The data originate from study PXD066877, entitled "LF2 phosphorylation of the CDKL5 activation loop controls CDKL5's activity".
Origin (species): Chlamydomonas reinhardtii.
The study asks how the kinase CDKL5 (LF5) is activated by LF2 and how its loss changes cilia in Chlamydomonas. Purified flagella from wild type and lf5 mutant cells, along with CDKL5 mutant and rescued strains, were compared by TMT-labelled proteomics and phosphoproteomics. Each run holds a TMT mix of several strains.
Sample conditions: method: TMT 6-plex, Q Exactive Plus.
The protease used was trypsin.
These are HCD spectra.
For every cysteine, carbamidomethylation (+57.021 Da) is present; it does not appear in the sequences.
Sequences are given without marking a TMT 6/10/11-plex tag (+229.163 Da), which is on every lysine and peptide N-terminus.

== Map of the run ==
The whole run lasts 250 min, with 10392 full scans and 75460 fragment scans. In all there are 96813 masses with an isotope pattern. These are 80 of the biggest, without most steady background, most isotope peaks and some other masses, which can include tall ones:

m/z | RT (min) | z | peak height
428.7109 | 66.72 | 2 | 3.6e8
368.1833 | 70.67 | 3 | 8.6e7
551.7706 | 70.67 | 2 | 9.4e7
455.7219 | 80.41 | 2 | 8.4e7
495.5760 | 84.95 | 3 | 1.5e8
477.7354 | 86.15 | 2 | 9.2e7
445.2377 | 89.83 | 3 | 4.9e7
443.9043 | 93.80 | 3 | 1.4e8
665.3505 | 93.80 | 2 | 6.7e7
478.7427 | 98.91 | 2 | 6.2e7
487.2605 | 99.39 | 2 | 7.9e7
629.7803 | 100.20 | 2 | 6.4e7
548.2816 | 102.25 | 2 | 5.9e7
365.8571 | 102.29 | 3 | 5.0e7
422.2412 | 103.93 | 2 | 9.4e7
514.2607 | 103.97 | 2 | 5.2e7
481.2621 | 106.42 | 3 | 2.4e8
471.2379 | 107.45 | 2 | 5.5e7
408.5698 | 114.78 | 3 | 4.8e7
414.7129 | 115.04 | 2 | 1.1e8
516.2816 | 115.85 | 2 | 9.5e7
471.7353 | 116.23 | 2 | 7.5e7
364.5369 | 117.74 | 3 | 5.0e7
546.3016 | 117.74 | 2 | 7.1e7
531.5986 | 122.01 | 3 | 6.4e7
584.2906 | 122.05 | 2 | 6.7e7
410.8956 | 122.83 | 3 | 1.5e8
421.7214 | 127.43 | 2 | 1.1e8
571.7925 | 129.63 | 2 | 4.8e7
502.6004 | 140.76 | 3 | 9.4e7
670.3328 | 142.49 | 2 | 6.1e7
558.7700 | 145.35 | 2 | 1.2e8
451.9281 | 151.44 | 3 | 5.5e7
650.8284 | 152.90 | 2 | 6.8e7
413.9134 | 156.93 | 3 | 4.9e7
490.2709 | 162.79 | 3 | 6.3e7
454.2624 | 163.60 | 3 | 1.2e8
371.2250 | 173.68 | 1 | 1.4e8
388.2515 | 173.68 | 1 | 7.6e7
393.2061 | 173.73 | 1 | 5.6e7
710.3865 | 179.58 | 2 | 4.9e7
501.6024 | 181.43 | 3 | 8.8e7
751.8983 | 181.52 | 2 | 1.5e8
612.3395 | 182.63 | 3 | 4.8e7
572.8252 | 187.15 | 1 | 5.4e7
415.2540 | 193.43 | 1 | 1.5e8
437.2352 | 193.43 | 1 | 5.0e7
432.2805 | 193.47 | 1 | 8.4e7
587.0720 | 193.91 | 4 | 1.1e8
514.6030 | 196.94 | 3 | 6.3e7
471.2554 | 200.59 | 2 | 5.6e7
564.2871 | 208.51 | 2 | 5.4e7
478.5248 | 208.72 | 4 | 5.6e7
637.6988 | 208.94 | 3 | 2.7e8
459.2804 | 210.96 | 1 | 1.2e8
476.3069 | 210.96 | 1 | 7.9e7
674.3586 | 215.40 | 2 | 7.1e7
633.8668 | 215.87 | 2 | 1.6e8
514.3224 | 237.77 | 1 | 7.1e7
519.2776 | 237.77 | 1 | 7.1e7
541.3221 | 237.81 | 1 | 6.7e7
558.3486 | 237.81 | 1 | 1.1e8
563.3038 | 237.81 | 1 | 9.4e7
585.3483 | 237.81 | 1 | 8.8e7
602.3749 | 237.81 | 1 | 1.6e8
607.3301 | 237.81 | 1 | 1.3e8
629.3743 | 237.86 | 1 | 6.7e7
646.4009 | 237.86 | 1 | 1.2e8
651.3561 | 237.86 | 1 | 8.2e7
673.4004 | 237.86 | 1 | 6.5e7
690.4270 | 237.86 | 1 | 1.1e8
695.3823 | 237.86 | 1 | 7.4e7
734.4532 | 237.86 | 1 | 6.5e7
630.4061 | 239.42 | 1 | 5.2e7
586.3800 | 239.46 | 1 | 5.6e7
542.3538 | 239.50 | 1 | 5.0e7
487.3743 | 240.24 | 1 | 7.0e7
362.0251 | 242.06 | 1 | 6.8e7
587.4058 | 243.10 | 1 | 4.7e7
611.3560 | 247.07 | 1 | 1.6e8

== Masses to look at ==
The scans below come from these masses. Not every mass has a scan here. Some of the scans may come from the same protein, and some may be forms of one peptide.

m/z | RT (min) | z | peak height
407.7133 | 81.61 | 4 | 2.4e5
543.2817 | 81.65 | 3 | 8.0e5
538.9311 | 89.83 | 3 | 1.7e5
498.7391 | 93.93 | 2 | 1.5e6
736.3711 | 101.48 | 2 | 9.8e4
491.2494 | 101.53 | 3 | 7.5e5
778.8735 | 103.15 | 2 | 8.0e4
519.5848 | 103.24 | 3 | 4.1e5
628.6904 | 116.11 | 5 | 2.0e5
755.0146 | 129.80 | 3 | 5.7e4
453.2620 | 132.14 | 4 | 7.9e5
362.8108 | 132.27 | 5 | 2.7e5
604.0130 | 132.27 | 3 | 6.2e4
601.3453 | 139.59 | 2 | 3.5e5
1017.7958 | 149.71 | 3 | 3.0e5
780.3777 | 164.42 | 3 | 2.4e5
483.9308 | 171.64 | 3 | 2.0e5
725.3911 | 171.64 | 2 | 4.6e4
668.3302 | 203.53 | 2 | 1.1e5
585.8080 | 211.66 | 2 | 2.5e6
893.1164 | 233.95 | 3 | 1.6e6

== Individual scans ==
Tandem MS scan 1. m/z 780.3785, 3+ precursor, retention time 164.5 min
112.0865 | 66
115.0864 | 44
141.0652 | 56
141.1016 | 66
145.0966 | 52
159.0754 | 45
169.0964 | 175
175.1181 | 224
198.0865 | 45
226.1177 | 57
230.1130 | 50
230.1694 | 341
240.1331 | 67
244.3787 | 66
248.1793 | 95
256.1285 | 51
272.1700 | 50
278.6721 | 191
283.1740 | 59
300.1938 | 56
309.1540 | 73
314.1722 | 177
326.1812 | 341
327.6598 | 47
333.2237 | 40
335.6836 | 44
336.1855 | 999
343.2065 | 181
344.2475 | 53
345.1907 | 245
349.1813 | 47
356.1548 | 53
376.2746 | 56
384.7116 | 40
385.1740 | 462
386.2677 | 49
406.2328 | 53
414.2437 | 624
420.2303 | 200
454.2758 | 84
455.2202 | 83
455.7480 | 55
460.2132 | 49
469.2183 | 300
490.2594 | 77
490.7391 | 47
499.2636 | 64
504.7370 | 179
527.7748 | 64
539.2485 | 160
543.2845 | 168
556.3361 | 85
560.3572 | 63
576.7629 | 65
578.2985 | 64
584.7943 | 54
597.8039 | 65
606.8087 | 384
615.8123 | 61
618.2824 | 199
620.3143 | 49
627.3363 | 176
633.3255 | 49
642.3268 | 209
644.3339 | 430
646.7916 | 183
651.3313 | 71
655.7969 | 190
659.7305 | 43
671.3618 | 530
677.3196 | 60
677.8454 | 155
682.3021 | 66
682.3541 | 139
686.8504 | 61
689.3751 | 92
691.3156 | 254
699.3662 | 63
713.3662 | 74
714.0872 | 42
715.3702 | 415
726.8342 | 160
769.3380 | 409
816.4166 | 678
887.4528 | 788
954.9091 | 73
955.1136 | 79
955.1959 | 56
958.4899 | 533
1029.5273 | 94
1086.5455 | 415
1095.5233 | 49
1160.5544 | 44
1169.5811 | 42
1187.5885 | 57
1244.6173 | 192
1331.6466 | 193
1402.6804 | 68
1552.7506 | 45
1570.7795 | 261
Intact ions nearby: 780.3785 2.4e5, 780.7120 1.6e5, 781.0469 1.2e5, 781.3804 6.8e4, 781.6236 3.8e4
Peptide matches:
#1 RT(ph)SDPAASGTGAAATATEAPAR 55%
#2 RTS(ph)DPAASGTGAAATATEAPAR 45%
Peak identities (first sequence):
112.0865	immonium R-NH3
141.0652	internal-AS-H2O
141.1016	internal-PA-CO
159.0754	internal-AS
169.0964	internal-PA
175.1181	y1
230.1130	internal-AAS
230.1694	intact tag
240.1331	internal-PAA
278.6721	b3-H3PO4++
326.1812	y3-NH3
327.6598	b3++
336.1855	b4-H3PO4++
343.2065	y3
349.1813	y7-H2O++
384.7116	b5-H3PO4++
385.1740	b4++
386.2677	b1
414.2437	y4
420.2303	b6-H3PO4++
455.7480	b7-H3PO4++
460.2132	b6-H2O++
469.2183	b6++
499.2636	b8-H3PO4++
504.7370	b7++
527.7748	b9-H3PO4++
539.2485	b8-H2O++
543.2845	y5
556.3361	b3-H3PO4
576.7629	b9++
578.2985	b10-H3PO4++
606.8087	b11-H3PO4++
618.2824	b10-H2O++
642.3268	b12-H3PO4++
644.3339	y6
646.7916	b11-H2O++
655.7969	b11++
671.3618	b4-H3PO4
677.8454	b13-H3PO4++
691.3156	b12++
713.3662	b14-H3PO4++
715.3702	y7
726.8342	b13++
769.3380	b4
816.4166	y8
887.4528	y9
958.4899	y10
1029.5273	y11
1086.5455	y12
1169.5811	y13-H2O
1187.5885	y13
1244.6173	y14
1331.6466	y15
1402.6804	y16
1552.7506	y18-H2O
1570.7795	y18

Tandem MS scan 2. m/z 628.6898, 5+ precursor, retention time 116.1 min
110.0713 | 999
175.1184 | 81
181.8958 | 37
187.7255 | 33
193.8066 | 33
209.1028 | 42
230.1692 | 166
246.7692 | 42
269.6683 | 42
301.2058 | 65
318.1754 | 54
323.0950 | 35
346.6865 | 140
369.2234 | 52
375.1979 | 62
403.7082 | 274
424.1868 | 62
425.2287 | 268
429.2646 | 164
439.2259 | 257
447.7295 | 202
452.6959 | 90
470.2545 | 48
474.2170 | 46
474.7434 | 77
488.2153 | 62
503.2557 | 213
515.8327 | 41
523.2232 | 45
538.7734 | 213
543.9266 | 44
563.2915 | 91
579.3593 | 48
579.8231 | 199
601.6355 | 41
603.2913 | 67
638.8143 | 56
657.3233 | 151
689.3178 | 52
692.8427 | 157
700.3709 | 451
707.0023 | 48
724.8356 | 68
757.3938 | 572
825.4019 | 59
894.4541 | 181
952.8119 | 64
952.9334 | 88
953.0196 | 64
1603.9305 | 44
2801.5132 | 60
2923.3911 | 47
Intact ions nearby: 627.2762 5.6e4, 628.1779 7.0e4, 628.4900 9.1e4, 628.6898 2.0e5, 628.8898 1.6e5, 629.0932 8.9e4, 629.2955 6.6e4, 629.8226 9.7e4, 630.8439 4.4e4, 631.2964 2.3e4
Peptide matches:
#1 AQHS(ph)GGGAAGAEAN(deam)GAHAAGPGHHGPGGGGSLR picked at isotope +1 90%
Peak identities:
110.0713	immonium H
175.1184	y1
209.1028	internal-AH
230.1692	intact tag
301.2058	b1
318.1754	b4-H3PO4++
346.6865	b5-H3PO4++
375.1979	b6-H3PO4++
403.7082	b7-H3PO4++
424.1868	b6++
429.2646	b2
439.2259	b8-H3PO4++
447.7295	y10++
452.6959	b7++
474.7434	b9-H3PO4++
488.2153	b8++
503.2557	b10-H3PO4++
538.7734	b11-H3PO4++
603.2913	b12-H3PO4++
638.8143	b13-H3PO4++
657.3233	y15++
692.8427	y16++
700.3709	y8
724.8356	b15-H3PO4++
757.3938	y9
825.4019	y19++
894.4541	y10

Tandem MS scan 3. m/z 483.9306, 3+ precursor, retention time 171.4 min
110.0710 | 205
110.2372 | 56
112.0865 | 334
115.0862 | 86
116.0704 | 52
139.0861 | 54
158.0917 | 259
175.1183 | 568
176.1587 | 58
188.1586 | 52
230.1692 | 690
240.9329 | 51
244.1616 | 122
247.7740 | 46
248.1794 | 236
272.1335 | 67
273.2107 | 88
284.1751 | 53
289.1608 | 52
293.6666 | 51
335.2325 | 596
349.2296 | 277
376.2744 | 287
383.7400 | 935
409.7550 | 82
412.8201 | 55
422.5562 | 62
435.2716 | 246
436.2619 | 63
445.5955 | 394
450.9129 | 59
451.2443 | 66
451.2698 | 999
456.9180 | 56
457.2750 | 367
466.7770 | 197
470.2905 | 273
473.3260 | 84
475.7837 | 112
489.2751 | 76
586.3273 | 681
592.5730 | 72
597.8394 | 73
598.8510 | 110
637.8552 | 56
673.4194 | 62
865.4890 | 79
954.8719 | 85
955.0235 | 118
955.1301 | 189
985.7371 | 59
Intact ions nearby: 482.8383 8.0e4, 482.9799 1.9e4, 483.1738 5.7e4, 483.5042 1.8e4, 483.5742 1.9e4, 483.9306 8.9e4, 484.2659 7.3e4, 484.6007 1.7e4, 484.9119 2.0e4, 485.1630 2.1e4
Peptide matches:
#1 TRPLS(ph)PSLNR 99%
Peak identities:
112.0865	immonium R-NH3
158.0917	y1-NH3
175.1183	y1
230.1692	intact tag
244.1616	b2++
272.1335	y2-NH3
284.1751	b3-NH3++
289.1608	y2
293.6666	y5++
349.2296	b4++
383.7400	b5-H3PO4++
451.2698	precursor-H3PO4+++
470.2905	b2-NH3
475.7837	b7-H3PO4++
489.2751	y4
586.3273	y5
865.4890	y8-H3PO4

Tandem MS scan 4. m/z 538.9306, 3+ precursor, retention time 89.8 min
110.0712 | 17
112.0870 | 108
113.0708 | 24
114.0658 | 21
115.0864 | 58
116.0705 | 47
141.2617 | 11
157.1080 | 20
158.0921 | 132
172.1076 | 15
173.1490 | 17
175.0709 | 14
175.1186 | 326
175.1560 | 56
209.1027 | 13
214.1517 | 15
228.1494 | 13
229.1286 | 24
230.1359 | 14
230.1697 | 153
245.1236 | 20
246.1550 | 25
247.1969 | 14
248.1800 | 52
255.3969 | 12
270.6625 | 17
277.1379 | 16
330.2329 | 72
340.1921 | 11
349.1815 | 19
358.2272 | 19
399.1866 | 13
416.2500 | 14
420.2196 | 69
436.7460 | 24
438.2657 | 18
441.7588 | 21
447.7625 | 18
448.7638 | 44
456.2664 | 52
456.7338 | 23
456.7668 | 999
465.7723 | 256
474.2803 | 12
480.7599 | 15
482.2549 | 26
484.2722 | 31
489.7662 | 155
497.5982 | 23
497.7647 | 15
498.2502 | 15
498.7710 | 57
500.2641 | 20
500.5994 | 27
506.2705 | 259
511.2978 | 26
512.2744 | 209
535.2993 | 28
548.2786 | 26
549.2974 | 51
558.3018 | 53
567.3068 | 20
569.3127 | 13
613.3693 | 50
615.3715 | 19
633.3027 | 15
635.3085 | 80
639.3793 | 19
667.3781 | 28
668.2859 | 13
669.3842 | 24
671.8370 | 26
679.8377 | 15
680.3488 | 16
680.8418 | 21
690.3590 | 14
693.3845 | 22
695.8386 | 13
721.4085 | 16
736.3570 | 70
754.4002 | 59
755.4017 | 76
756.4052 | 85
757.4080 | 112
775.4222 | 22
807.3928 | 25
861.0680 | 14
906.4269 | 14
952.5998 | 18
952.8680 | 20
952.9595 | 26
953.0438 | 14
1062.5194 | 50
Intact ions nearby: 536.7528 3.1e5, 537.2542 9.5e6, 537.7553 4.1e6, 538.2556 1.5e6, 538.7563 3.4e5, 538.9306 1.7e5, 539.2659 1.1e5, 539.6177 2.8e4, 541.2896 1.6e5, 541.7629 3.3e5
Peptide matches:
#1 S(ph)RPGTATSQASSR 99%
Peak identities:
112.0870	immonium R-NH3
157.1080	y1-H2O
158.0921	y1-NH3
175.1186	y1
228.1494	b2-H3PO4++
230.1697	intact tag
245.1236	y2-NH3
277.1379	b2++
349.1815	y3
420.2196	y4
506.2705	precursor-H3PO4+++
548.2786	y5
549.2974	b9-H3PO4++
635.3085	y6
736.3570	y7
807.3928	y8
1062.5194	y11

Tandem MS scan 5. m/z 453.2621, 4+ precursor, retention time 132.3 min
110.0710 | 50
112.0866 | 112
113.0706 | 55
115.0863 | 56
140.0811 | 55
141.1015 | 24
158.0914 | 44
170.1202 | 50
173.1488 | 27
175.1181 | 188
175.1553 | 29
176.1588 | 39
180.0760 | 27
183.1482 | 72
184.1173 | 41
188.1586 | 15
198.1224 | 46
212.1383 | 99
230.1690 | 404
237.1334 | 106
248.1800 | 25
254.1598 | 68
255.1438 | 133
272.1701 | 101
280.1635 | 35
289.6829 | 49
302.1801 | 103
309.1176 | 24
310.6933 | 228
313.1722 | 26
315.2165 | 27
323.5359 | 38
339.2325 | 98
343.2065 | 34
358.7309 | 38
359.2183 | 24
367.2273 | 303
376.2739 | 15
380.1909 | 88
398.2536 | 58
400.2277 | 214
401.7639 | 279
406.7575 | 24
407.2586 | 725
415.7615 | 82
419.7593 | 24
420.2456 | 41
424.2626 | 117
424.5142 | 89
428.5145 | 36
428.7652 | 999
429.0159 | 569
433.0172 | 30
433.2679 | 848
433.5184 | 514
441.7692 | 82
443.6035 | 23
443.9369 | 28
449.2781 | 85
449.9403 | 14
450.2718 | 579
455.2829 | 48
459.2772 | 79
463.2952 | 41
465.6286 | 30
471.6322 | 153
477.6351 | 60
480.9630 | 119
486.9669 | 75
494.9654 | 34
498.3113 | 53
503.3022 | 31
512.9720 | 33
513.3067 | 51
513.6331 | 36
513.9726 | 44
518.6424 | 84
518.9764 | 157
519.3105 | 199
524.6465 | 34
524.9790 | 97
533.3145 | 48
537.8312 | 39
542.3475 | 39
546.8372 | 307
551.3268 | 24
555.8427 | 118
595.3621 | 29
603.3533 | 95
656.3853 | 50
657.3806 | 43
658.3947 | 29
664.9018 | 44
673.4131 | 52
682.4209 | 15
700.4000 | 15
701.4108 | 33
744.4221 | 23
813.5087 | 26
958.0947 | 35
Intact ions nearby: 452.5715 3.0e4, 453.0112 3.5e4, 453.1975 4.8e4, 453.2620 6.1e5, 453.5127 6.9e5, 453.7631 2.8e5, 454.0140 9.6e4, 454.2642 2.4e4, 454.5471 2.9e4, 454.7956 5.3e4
Peptide matches:
#1 HPRPIS(ph)PSKPR 99%
Peak identities:
110.0710	immonium H
112.0866	immonium R-NH3
158.0914	y1-NH3
175.1181	y1
184.1173	b1++
230.1690	intact tag
254.1598	y2-H2O
255.1438	y2-NH3
272.1701	y2
302.1801	b3-NH3++
310.6933	b3++
315.2165	y3++
339.2325	a1
358.7309	y4++
359.2183	b4++
367.2273	b1
398.2536	y5-H2O++
406.7575	b5-H2O++
407.2586	y5++
415.7615	b5++
428.7652	precursor-H3PO4++++
429.0159	precursor-H3PO4++++ 13C
441.7692	y6-H3PO4++
450.2718	b6-H3PO4++
498.3113	y7-H3PO4++
542.3475	internal-PSK
546.8372	y8-H3PO4++
603.3533	b3-NH3
673.4131	y10-H3PO4++
700.4000	b4-NH3
813.5087	y5

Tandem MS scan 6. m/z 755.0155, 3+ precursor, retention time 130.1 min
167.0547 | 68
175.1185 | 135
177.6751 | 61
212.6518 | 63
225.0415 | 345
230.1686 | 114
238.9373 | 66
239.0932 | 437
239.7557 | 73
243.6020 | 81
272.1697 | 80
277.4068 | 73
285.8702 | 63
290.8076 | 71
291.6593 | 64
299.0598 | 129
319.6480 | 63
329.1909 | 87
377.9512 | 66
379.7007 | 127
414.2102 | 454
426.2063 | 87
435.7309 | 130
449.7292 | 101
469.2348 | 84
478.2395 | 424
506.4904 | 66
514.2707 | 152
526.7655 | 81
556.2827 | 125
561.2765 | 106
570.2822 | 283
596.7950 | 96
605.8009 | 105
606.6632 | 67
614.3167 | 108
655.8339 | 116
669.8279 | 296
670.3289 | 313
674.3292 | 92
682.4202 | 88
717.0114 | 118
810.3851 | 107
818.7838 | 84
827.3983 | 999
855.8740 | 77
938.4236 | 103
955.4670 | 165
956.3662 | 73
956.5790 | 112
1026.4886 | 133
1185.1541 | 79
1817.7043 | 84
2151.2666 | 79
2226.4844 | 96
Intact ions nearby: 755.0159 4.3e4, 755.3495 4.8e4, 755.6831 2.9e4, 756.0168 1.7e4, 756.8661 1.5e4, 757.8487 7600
Peptide matches:
#1 RGGEESAGPS(ph)AQPSEANGPR 80%
#2 RGGEES(ph)AGPSAQPSEANGPR 10%
Peak identities (first sequence):
175.1185	y1
230.1686	intact tag
272.1697	y2
329.1909	y3
379.7007	b5++
414.2102	y8++
426.2063	y4-NH3
449.7292	b7-H2O++
469.2348	y9-H2O++
478.2395	y9++
514.2707	y5
526.7655	b9-H2O++
570.2822	b10-H3PO4++
596.7950	y12-H3PO4++
605.8009	b11-H3PO4++
669.8279	b12-H3PO4++
670.3289	b12-H3PO4++ 13C
810.3851	y8-NH3
827.3983	y8
938.4236	y9-NH3
955.4670	y9
1026.4886	y10

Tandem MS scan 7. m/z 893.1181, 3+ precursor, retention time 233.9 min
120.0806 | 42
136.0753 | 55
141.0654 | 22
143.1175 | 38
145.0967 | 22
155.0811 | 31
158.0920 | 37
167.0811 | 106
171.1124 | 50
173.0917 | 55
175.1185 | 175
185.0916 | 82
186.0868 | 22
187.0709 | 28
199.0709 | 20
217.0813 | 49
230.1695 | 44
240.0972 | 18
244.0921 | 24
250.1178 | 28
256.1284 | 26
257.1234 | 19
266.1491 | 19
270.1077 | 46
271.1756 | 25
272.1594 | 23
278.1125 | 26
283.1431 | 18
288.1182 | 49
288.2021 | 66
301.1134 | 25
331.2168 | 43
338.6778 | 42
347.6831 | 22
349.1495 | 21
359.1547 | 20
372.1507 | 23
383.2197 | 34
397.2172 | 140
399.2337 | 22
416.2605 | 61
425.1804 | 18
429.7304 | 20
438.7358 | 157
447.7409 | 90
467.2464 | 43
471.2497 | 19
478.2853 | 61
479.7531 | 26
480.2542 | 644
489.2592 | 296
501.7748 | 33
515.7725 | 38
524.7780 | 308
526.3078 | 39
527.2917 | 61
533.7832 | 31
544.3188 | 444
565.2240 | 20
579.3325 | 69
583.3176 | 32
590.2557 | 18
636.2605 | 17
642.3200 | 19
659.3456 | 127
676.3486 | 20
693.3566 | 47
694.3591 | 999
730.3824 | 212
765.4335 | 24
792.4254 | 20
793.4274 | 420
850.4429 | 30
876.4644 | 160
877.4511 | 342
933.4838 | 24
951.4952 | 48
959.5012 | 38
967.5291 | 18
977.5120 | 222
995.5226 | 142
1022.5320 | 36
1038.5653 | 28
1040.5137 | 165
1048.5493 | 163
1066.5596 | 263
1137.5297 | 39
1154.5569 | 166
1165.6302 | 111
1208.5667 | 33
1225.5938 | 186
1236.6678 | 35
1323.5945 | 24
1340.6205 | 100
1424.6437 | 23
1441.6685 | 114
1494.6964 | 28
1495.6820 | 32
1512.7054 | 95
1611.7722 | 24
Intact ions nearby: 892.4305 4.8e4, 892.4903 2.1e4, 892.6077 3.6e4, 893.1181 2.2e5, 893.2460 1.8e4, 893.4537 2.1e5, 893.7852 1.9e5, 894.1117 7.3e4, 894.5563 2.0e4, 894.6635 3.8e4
Peptide matches:
#1 TFTDVTTAVATDANYFADQQLR 99%
Peak identities:
120.0806	immonium F
136.0753	immonium Y
143.1175	internal-AV-CO
145.0967	internal-TA-CO
155.0811	internal-TA-H2O
158.0920	y1-NH3
171.1124	internal-AV
173.0917	internal-TA
175.1185	y1
186.0868	internal-AN
187.0709	internal-DA
199.0709	internal-TD-H2O
217.0813	internal-TD
230.1695	intact tag
244.0921	internal-DQ
250.1178	internal-NY-CO
257.1234	internal-QQ
270.1077	internal-ATD-H2O
271.1756	y2-NH3
272.1594	internal-TAV
278.1125	internal-NY
288.1182	internal-ATD
288.2021	y2
301.1134	internal-DAN
331.2168	b1
349.1495	internal-ANY
359.1547	internal-ATDA
372.1507	internal-DQQ
399.2337	y3-NH3
416.2605	y3
425.1804	internal-NYF
478.2853	b2
526.3078	y4-H2O
527.2917	y4-NH3
544.3188	y4
579.3325	b3
642.3200	y5-NH3
659.3456	y5
676.3486	b4-H2O
694.3591	b4
730.3824	y6
765.4335	a5
793.4274	b5
876.4644	b6-H2O
877.4511	y7
967.5291	a7
977.5120	b7-H2O
995.5226	b7
1038.5653	a8
1040.5137	y8
1048.5493	b8-H2O
1066.5596	b8
1137.5297	y9-NH3
1154.5569	y9
1165.6302	b9
1208.5667	y10-NH3
1225.5938	y10
1236.6678	b10
1323.5945	y11-NH3
1340.6205	y11
1424.6437	y12-NH3
1441.6685	y12
1494.6964	y13-H2O
1495.6820	y13-NH3
1512.7054	y13
1611.7722	y14

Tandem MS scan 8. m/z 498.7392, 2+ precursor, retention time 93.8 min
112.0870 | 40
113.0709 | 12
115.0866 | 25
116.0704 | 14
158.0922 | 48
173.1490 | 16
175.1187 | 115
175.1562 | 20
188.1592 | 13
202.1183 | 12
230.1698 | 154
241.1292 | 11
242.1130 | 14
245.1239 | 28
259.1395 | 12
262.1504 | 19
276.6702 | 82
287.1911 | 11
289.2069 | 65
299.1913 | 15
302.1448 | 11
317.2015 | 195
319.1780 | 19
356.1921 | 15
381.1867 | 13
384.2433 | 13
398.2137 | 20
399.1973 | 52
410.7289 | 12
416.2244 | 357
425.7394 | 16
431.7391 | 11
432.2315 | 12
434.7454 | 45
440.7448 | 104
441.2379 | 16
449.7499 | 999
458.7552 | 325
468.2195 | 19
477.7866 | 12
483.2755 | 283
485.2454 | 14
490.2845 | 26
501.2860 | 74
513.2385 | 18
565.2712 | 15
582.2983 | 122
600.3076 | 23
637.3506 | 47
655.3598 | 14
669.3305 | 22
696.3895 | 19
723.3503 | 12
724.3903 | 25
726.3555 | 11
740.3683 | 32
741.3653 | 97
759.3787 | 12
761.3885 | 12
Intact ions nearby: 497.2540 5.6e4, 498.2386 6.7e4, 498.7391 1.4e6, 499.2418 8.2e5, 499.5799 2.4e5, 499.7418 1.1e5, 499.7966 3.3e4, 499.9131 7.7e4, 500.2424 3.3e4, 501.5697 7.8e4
Peptide matches:
#1 SPS(ph)PGSR 98%
Peak identities:
112.0870	immonium R-NH3
158.0922	y1-NH3
175.1187	y1
230.1698	intact tag
242.1130	internal-PGS
245.1239	y2-NH3
262.1504	y2
289.2069	a1
302.1448	y3-NH3
317.2015	b1
398.2137	y4-H2O
399.1973	y4-NH3
416.2244	y4
449.7499	precursor-H3PO4++
483.2755	b3-H3PO4
485.2454	y5-H3PO4
582.2983	y6-H3PO4
637.3506	b5-H3PO4

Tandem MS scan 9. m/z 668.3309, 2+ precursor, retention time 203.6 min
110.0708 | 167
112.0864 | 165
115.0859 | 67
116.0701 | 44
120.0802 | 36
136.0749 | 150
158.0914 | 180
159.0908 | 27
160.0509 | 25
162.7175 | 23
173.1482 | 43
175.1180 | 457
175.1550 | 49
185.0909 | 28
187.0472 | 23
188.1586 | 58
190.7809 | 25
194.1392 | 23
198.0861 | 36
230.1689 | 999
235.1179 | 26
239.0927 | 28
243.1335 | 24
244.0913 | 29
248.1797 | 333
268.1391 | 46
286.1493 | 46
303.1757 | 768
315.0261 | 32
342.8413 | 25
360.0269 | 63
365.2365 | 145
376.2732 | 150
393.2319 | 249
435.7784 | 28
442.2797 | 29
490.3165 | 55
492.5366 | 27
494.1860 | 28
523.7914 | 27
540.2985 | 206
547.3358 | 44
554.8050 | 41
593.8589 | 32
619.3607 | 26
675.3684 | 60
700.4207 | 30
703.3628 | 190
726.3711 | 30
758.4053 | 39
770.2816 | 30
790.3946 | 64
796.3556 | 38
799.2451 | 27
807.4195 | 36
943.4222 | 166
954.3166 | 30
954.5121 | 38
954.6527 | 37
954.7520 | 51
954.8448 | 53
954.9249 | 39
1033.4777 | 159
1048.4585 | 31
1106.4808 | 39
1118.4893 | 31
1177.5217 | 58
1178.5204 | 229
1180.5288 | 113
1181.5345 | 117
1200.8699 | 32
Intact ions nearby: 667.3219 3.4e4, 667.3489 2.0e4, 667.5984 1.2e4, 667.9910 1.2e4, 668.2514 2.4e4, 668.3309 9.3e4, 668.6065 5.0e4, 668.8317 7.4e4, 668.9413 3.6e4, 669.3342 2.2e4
Peptide matches:
#1 YFYSQDGAR 99%
Peak identities:
112.0864	immonium R-NH3
120.0802	immonium F
136.0749	immonium Y
158.0914	y1-NH3
175.1180	y1
230.1689	intact tag
244.0913	internal-QD
286.1493	y3-NH3
303.1757	y3
365.2365	a1
393.2319	b1
494.1860	internal-YSQD
540.2985	b2
675.3684	a3
703.3628	b3
790.3946	b4
796.3556	y7
943.4222	y8
1033.4777	b6

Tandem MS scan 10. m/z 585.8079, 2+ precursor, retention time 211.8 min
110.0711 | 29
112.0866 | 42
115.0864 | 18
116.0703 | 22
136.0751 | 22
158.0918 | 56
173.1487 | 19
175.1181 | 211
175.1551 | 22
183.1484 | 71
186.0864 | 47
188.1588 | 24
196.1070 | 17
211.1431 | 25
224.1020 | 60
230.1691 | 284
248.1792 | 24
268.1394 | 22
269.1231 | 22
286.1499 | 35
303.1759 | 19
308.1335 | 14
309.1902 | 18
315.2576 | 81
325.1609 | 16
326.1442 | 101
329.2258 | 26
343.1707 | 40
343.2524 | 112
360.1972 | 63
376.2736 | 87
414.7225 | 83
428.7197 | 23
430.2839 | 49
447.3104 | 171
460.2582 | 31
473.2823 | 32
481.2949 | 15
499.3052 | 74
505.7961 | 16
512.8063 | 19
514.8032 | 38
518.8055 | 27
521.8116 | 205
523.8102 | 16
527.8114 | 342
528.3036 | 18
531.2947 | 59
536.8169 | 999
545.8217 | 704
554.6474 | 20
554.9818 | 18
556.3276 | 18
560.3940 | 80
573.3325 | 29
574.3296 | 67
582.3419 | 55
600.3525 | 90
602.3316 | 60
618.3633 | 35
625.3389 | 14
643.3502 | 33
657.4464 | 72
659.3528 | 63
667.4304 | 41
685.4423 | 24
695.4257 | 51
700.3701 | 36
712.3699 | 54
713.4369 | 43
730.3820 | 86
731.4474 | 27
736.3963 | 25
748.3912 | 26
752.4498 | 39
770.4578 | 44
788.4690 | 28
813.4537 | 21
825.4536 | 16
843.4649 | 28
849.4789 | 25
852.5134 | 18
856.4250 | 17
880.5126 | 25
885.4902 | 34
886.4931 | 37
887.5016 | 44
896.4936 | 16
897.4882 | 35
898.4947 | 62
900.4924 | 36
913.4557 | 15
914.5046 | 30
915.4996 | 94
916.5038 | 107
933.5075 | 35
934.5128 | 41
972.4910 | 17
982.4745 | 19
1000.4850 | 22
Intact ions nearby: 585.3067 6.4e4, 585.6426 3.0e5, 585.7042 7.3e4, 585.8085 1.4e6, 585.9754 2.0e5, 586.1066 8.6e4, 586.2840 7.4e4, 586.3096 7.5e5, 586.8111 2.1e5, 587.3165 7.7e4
Peptide matches:
#1 LSS(ph)TLGQR 95%
Peak identities:
112.0866	immonium R-NH3
158.0918	y1-NH3
175.1181	y1
230.1691	intact tag
286.1499	y2-NH3
303.1759	y2
315.2576	a1
343.1707	y3-NH3
343.2524	b1
360.1972	y3
430.2839	b2
473.2823	y4
499.3052	b3-H3PO4
536.8169	precursor-H3PO4++
574.3296	y5
600.3525	b4-H3PO4
643.3502	y6-H3PO4
713.4369	b5-H3PO4
730.3820	y7-H3PO4
770.4578	b6-H3PO4

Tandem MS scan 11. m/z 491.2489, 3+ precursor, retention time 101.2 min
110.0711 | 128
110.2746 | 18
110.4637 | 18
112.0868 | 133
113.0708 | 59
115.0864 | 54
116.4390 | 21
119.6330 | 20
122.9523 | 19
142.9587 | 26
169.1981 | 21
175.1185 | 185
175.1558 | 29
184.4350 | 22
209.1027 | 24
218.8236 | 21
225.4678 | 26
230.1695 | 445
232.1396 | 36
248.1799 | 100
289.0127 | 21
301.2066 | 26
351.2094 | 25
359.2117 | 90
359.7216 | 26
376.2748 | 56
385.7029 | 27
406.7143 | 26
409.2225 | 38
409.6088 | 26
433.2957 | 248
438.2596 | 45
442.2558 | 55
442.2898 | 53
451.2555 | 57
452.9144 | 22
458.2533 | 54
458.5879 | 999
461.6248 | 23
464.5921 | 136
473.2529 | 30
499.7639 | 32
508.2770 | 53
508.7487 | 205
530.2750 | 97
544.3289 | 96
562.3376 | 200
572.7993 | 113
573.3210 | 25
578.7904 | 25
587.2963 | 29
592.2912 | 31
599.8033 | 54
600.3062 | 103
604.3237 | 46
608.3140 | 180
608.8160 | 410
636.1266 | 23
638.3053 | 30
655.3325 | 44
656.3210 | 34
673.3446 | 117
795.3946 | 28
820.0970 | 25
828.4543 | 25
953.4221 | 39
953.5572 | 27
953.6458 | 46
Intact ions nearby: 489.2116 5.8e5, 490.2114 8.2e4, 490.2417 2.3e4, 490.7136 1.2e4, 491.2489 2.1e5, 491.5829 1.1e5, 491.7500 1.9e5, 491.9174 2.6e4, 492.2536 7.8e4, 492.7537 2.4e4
Peptide matches:
#1 ENGGS(ph)REGK 99%
Peak identities:
112.0868	immonium R-NH3
230.1695	intact tag
351.2094	y4-NH3++
359.2117	b1
359.7216	y4++
376.2748	y1
406.7143	b6-H3PO4++
433.2957	y2
451.2555	y7-H3PO4++
458.5879	precursor-H3PO4+++
473.2529	b2
508.2770	y8-H3PO4++
530.2750	b3
544.3289	y3-H2O
562.3376	y3
587.2963	b4
656.3210	b5-H3PO4

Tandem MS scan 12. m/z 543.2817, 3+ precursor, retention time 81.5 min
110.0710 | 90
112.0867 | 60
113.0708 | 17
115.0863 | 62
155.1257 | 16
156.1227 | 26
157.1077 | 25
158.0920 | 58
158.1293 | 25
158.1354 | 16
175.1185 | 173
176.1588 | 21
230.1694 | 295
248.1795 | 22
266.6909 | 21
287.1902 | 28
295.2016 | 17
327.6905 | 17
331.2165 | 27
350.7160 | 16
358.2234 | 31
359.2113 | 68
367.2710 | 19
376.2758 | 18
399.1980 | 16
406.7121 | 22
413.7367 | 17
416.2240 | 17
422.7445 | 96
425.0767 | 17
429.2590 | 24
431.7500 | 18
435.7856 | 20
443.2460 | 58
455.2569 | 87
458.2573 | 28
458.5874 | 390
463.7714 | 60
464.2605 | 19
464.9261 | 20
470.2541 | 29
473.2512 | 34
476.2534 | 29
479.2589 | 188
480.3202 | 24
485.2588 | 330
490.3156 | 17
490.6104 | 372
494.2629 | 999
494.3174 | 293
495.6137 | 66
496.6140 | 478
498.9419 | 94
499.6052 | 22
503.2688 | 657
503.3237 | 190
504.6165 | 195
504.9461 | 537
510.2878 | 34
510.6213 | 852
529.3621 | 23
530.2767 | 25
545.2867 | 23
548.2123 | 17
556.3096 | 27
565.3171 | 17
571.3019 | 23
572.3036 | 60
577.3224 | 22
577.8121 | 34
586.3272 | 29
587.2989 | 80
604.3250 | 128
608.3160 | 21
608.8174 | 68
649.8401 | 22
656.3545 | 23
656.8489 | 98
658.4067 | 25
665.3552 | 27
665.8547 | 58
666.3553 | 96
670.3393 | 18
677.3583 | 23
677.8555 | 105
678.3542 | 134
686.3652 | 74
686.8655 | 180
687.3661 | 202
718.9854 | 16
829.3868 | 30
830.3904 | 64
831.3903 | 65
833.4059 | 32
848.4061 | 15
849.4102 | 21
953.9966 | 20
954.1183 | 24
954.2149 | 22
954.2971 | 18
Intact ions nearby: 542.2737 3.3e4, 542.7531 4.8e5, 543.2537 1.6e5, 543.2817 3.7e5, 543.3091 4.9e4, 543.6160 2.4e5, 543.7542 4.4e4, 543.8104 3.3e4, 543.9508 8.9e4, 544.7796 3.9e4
Against scan 11, this peptide measures about 156.10 Da heavier. Shared peaks include that scan's b1, b2, b3 and b4.
Peptide matches:
#1 ENGGS(ph)REGKR 90%
Peak identities:
112.0867	immonium R-NH3
157.1077	y1-H2O
158.0920	y1-NH3
175.1185	y1
230.1694	intact tag
266.6909	y2++
295.2016	y3++
331.2165	a1
350.7160	y4-H2O++
359.2113	b1
406.7121	b6-H3PO4++
429.2590	y5-NH3++
473.2512	b2
510.6213	precursor-H3PO4+++
530.2767	b3
586.3272	y9-H3PO4++
587.2989	b4

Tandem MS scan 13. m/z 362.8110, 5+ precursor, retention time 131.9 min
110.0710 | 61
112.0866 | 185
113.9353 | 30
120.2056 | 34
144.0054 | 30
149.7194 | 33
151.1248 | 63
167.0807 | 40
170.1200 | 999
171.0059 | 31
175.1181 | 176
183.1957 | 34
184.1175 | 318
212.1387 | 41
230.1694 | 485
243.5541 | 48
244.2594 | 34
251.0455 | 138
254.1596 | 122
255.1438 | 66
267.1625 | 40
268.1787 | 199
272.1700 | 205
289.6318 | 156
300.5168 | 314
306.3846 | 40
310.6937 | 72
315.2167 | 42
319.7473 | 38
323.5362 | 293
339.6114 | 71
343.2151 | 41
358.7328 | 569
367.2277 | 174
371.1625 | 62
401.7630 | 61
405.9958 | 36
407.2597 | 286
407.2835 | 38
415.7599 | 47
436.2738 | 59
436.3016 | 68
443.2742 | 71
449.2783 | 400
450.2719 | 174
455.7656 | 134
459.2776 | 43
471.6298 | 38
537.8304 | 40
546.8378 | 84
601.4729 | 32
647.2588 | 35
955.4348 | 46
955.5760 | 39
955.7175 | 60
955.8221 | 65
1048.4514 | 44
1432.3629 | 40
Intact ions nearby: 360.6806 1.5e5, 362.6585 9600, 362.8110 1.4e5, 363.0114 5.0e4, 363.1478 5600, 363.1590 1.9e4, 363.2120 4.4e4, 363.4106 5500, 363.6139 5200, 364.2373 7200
Same neutral mass as scan 5, in a different charge state and at about the same time. The peaks in common include scan 5's b1++, b3++, b5++, y1, y2, y3++, y4++ and y5++.
Peptide matches:
#1 HPRPIS(ph)PSKPR 98%
Peak identities:
110.0710	immonium H
112.0866	immonium R-NH3
175.1181	y1
184.1175	b1++
230.1694	intact tag
254.1596	y2-H2O
255.1438	y2-NH3
272.1700	y2
310.6937	b3++
315.2167	y3++
343.2151	precursor-H3PO4^5
358.7328	y4++
367.2277	b1
407.2597	y5++
415.7599	b5++
450.2719	b6-H3PO4++
546.8378	y8-H3PO4++

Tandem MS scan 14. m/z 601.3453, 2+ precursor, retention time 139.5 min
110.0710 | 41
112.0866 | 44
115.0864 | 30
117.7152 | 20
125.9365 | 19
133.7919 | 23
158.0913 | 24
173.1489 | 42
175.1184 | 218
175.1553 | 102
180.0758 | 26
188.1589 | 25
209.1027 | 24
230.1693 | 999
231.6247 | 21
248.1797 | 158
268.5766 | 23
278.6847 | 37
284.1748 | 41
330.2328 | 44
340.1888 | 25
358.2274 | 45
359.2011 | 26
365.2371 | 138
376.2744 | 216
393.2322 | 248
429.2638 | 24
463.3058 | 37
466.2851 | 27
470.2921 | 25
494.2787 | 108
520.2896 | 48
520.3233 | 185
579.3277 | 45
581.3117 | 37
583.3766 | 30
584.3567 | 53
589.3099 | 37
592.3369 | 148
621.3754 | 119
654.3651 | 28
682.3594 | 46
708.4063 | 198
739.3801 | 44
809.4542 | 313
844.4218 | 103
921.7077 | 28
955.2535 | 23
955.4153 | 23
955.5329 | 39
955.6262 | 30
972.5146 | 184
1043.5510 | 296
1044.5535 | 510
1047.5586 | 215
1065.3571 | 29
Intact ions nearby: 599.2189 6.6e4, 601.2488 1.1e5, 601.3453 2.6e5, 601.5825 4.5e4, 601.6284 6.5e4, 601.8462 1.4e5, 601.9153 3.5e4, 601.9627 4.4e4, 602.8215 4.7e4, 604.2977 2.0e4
Peptide matches:
#1 YTSTGSK 99%
Peak identities:
230.1693	intact tag
365.2371	a1
376.2744	y1
393.2322	b1
463.3058	y2
466.2851	a2
494.2787	b2
520.3233	y3
581.3117	b3
592.3369	precursor-H2O++
621.3754	y4
654.3651	a4
682.3594	b4
708.4063	y5
739.3801	b5
809.4542	y6

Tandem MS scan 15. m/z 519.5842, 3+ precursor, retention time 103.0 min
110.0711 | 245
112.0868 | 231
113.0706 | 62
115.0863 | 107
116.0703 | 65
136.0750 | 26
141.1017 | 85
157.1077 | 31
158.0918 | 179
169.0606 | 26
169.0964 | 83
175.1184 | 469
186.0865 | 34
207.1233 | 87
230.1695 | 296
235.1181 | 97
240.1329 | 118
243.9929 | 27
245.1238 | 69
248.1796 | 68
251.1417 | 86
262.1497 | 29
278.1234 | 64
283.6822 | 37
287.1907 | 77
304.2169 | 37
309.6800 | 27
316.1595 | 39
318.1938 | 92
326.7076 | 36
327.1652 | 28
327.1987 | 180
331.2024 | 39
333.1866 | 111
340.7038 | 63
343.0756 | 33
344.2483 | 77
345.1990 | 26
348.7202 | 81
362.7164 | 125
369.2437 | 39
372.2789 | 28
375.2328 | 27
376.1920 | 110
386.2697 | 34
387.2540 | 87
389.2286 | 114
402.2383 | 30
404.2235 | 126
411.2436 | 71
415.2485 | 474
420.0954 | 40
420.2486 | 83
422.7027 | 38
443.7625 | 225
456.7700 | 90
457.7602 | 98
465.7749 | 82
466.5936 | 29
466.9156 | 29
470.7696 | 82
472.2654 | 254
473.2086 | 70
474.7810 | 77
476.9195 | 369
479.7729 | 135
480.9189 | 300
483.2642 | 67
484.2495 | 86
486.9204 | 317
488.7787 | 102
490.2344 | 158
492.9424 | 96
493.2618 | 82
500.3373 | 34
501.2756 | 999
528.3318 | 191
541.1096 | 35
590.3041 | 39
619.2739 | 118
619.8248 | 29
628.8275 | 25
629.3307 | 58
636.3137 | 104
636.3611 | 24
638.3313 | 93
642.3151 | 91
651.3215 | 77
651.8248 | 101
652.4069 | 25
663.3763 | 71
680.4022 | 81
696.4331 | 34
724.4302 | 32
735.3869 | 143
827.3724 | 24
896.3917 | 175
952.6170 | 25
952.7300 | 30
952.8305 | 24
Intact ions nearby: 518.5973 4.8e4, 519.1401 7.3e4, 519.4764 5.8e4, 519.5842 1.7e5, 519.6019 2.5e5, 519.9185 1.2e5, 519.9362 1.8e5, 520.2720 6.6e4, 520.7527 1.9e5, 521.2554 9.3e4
Peptide matches:
#1 GQLSS(ph)RENGGSR 90%
#2 GQLS(ph)SRENGGSR 10%
Peak identities (first sequence):
112.0868	immonium R-NH3
157.1077	y1-H2O
158.0918	y1-NH3
175.1184	y1
230.1695	intact tag
245.1238	y2-NH3
262.1497	y2
287.1907	b1
376.1920	y4
387.2540	a2
415.2485	b2
422.7027	y8-H3PO4++
473.2086	y5-NH3
486.9204	precursor-H3PO4+++
490.2344	y5
500.3373	a3
528.3318	b3
619.2739	y6

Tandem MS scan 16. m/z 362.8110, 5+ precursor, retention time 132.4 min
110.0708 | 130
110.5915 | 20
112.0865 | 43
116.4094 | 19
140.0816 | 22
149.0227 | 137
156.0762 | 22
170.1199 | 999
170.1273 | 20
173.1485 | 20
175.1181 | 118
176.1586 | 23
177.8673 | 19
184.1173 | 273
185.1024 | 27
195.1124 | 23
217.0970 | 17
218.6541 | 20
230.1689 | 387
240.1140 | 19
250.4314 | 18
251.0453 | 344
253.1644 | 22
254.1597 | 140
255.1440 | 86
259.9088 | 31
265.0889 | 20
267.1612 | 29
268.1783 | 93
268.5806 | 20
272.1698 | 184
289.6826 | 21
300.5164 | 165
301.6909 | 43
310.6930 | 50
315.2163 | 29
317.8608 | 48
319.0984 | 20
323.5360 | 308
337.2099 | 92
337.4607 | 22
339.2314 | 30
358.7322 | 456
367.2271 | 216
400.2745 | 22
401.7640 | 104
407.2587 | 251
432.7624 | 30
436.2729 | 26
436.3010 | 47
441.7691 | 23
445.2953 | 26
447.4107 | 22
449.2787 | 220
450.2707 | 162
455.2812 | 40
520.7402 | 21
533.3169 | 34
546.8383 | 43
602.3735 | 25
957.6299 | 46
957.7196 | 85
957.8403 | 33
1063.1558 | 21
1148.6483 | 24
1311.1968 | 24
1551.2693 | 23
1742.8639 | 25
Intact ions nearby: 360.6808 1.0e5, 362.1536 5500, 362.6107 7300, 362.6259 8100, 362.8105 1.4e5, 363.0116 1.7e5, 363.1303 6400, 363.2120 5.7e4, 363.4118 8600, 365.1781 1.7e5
The same precursor as scan 13. The peaks in common include that scan's b1, b1++, b3++, y1, y2, y3++, y4++ and y5++.
Peptide matches:
#1 HPRPIS(ph)PSKPR 99%
Peak identities:
110.0708	immonium H
112.0865	immonium R-NH3
175.1181	y1
184.1173	b1++
230.1689	intact tag
254.1597	y2-H2O
255.1440	y2-NH3
272.1698	y2
301.6909	b3-H2O++
310.6930	b3++
315.2163	y3++
339.2314	a1
358.7322	y4++
367.2271	b1
407.2587	y5++
441.7691	y6-H3PO4++
450.2707	b6-H3PO4++
546.8383	y8-H3PO4++
602.3735	b3-H2O

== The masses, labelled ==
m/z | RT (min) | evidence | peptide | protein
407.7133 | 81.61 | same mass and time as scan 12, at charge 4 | ENGGS(ph)REGKR | p44
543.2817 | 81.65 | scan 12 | ENGGS(ph)REGKR | p44
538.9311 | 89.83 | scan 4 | S(ph)RPGTATSQASSR | Fibrous sheath-interacting protein 1 (A0A2K3CSA0)
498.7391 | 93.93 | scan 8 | SPS(ph)PGSR | Uncharacterized protein (A0A2K3D5V4)
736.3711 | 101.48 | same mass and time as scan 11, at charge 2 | ENGGS(ph)REGK | p44
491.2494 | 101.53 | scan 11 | ENGGS(ph)REGK | p44
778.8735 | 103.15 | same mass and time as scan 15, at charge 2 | GQLSS(ph)RENGGSR (site uncertain) | p44
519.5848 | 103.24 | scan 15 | GQLSS(ph)RENGGSR (site uncertain) | p44
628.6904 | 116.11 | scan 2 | AQHS(ph)GGGAAGAEAN(deam)GAHAAGPGHHGPGGGGSLR picked at isotope +1 | Uncharacterized protein (A0A2K3D5V4)
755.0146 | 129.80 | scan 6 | RGGEESAGPS(ph)AQPSEANGPR (site uncertain) | Uncharacterized protein (A0A2K3D5V4)
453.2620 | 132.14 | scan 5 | HPRPIS(ph)PSKPR | Uncharacterized protein (A0A2K3D5V4)
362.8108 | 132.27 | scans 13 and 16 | HPRPIS(ph)PSKPR | Uncharacterized protein (A0A2K3D5V4)
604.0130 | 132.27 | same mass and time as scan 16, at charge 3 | HPRPIS(ph)PSKPR | Uncharacterized protein (A0A2K3D5V4)
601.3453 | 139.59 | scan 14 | YTSTGSK | Tyrosine-protein kinase ephrin type A/B receptor-like domain-containing protein (A8J9H7)
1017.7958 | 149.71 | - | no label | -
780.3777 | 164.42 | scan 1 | RT(ph)SDPAASGTGAAATATEAPAR (site uncertain) | Fibrous sheath-interacting protein 1 (A0A2K3CSA0)
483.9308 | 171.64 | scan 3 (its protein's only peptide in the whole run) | TRPLS(ph)PSLNR | Uncharacterized protein (A0A2K3DET8) (rests on one peptide)
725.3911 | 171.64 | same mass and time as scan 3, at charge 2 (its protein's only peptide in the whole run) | TRPLS(ph)PSLNR | Uncharacterized protein (A0A2K3DET8) (rests on one peptide)
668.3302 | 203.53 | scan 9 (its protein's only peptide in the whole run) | YFYSQDGAR | RSP9 (rests on one peptide)
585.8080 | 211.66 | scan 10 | LSS(ph)TLGQR | Uncharacterized protein (A0A2K3D5V4)
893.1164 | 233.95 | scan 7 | TFTDVTTAVATDANYFADQQLR | Tyrosine-protein kinase ephrin type A/B receptor-like domain-containing protein (A8J9H7)

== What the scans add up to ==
- Scans 1 and 4: 2 peptides of Fibrous sheath-interacting protein 1 (CHLRE_17g747897v5, A0A2K3CSA0). These scans cover residues 125-137 and 1048-1069 of its 1123 residues.
- Scans 2, 5, 6, 8, 10, 13 and 16: 5 peptides of Uncharacterized protein (CHLRE_12g555950v5, A0A2K3D5V4). These scans cover residues 137-147, 203-209, 1473-1480 and 4401-4453 of its 4757 residues.
- Scans 7 and 14: 2 peptides of Tyrosine-protein kinase ephrin type A/B receptor-like domain-containing protein (CHLRE_16g650600v5, A8J9H7). These scans cover residues 351-357 and 1076-1097 of its 1987 residues.
- Scans 11, 12 and 15: 3 peptides of Tetratricopeptide repeat protein 29 (p44, A9ZPM1). These scans cover residues 14-29 of its 423 residues.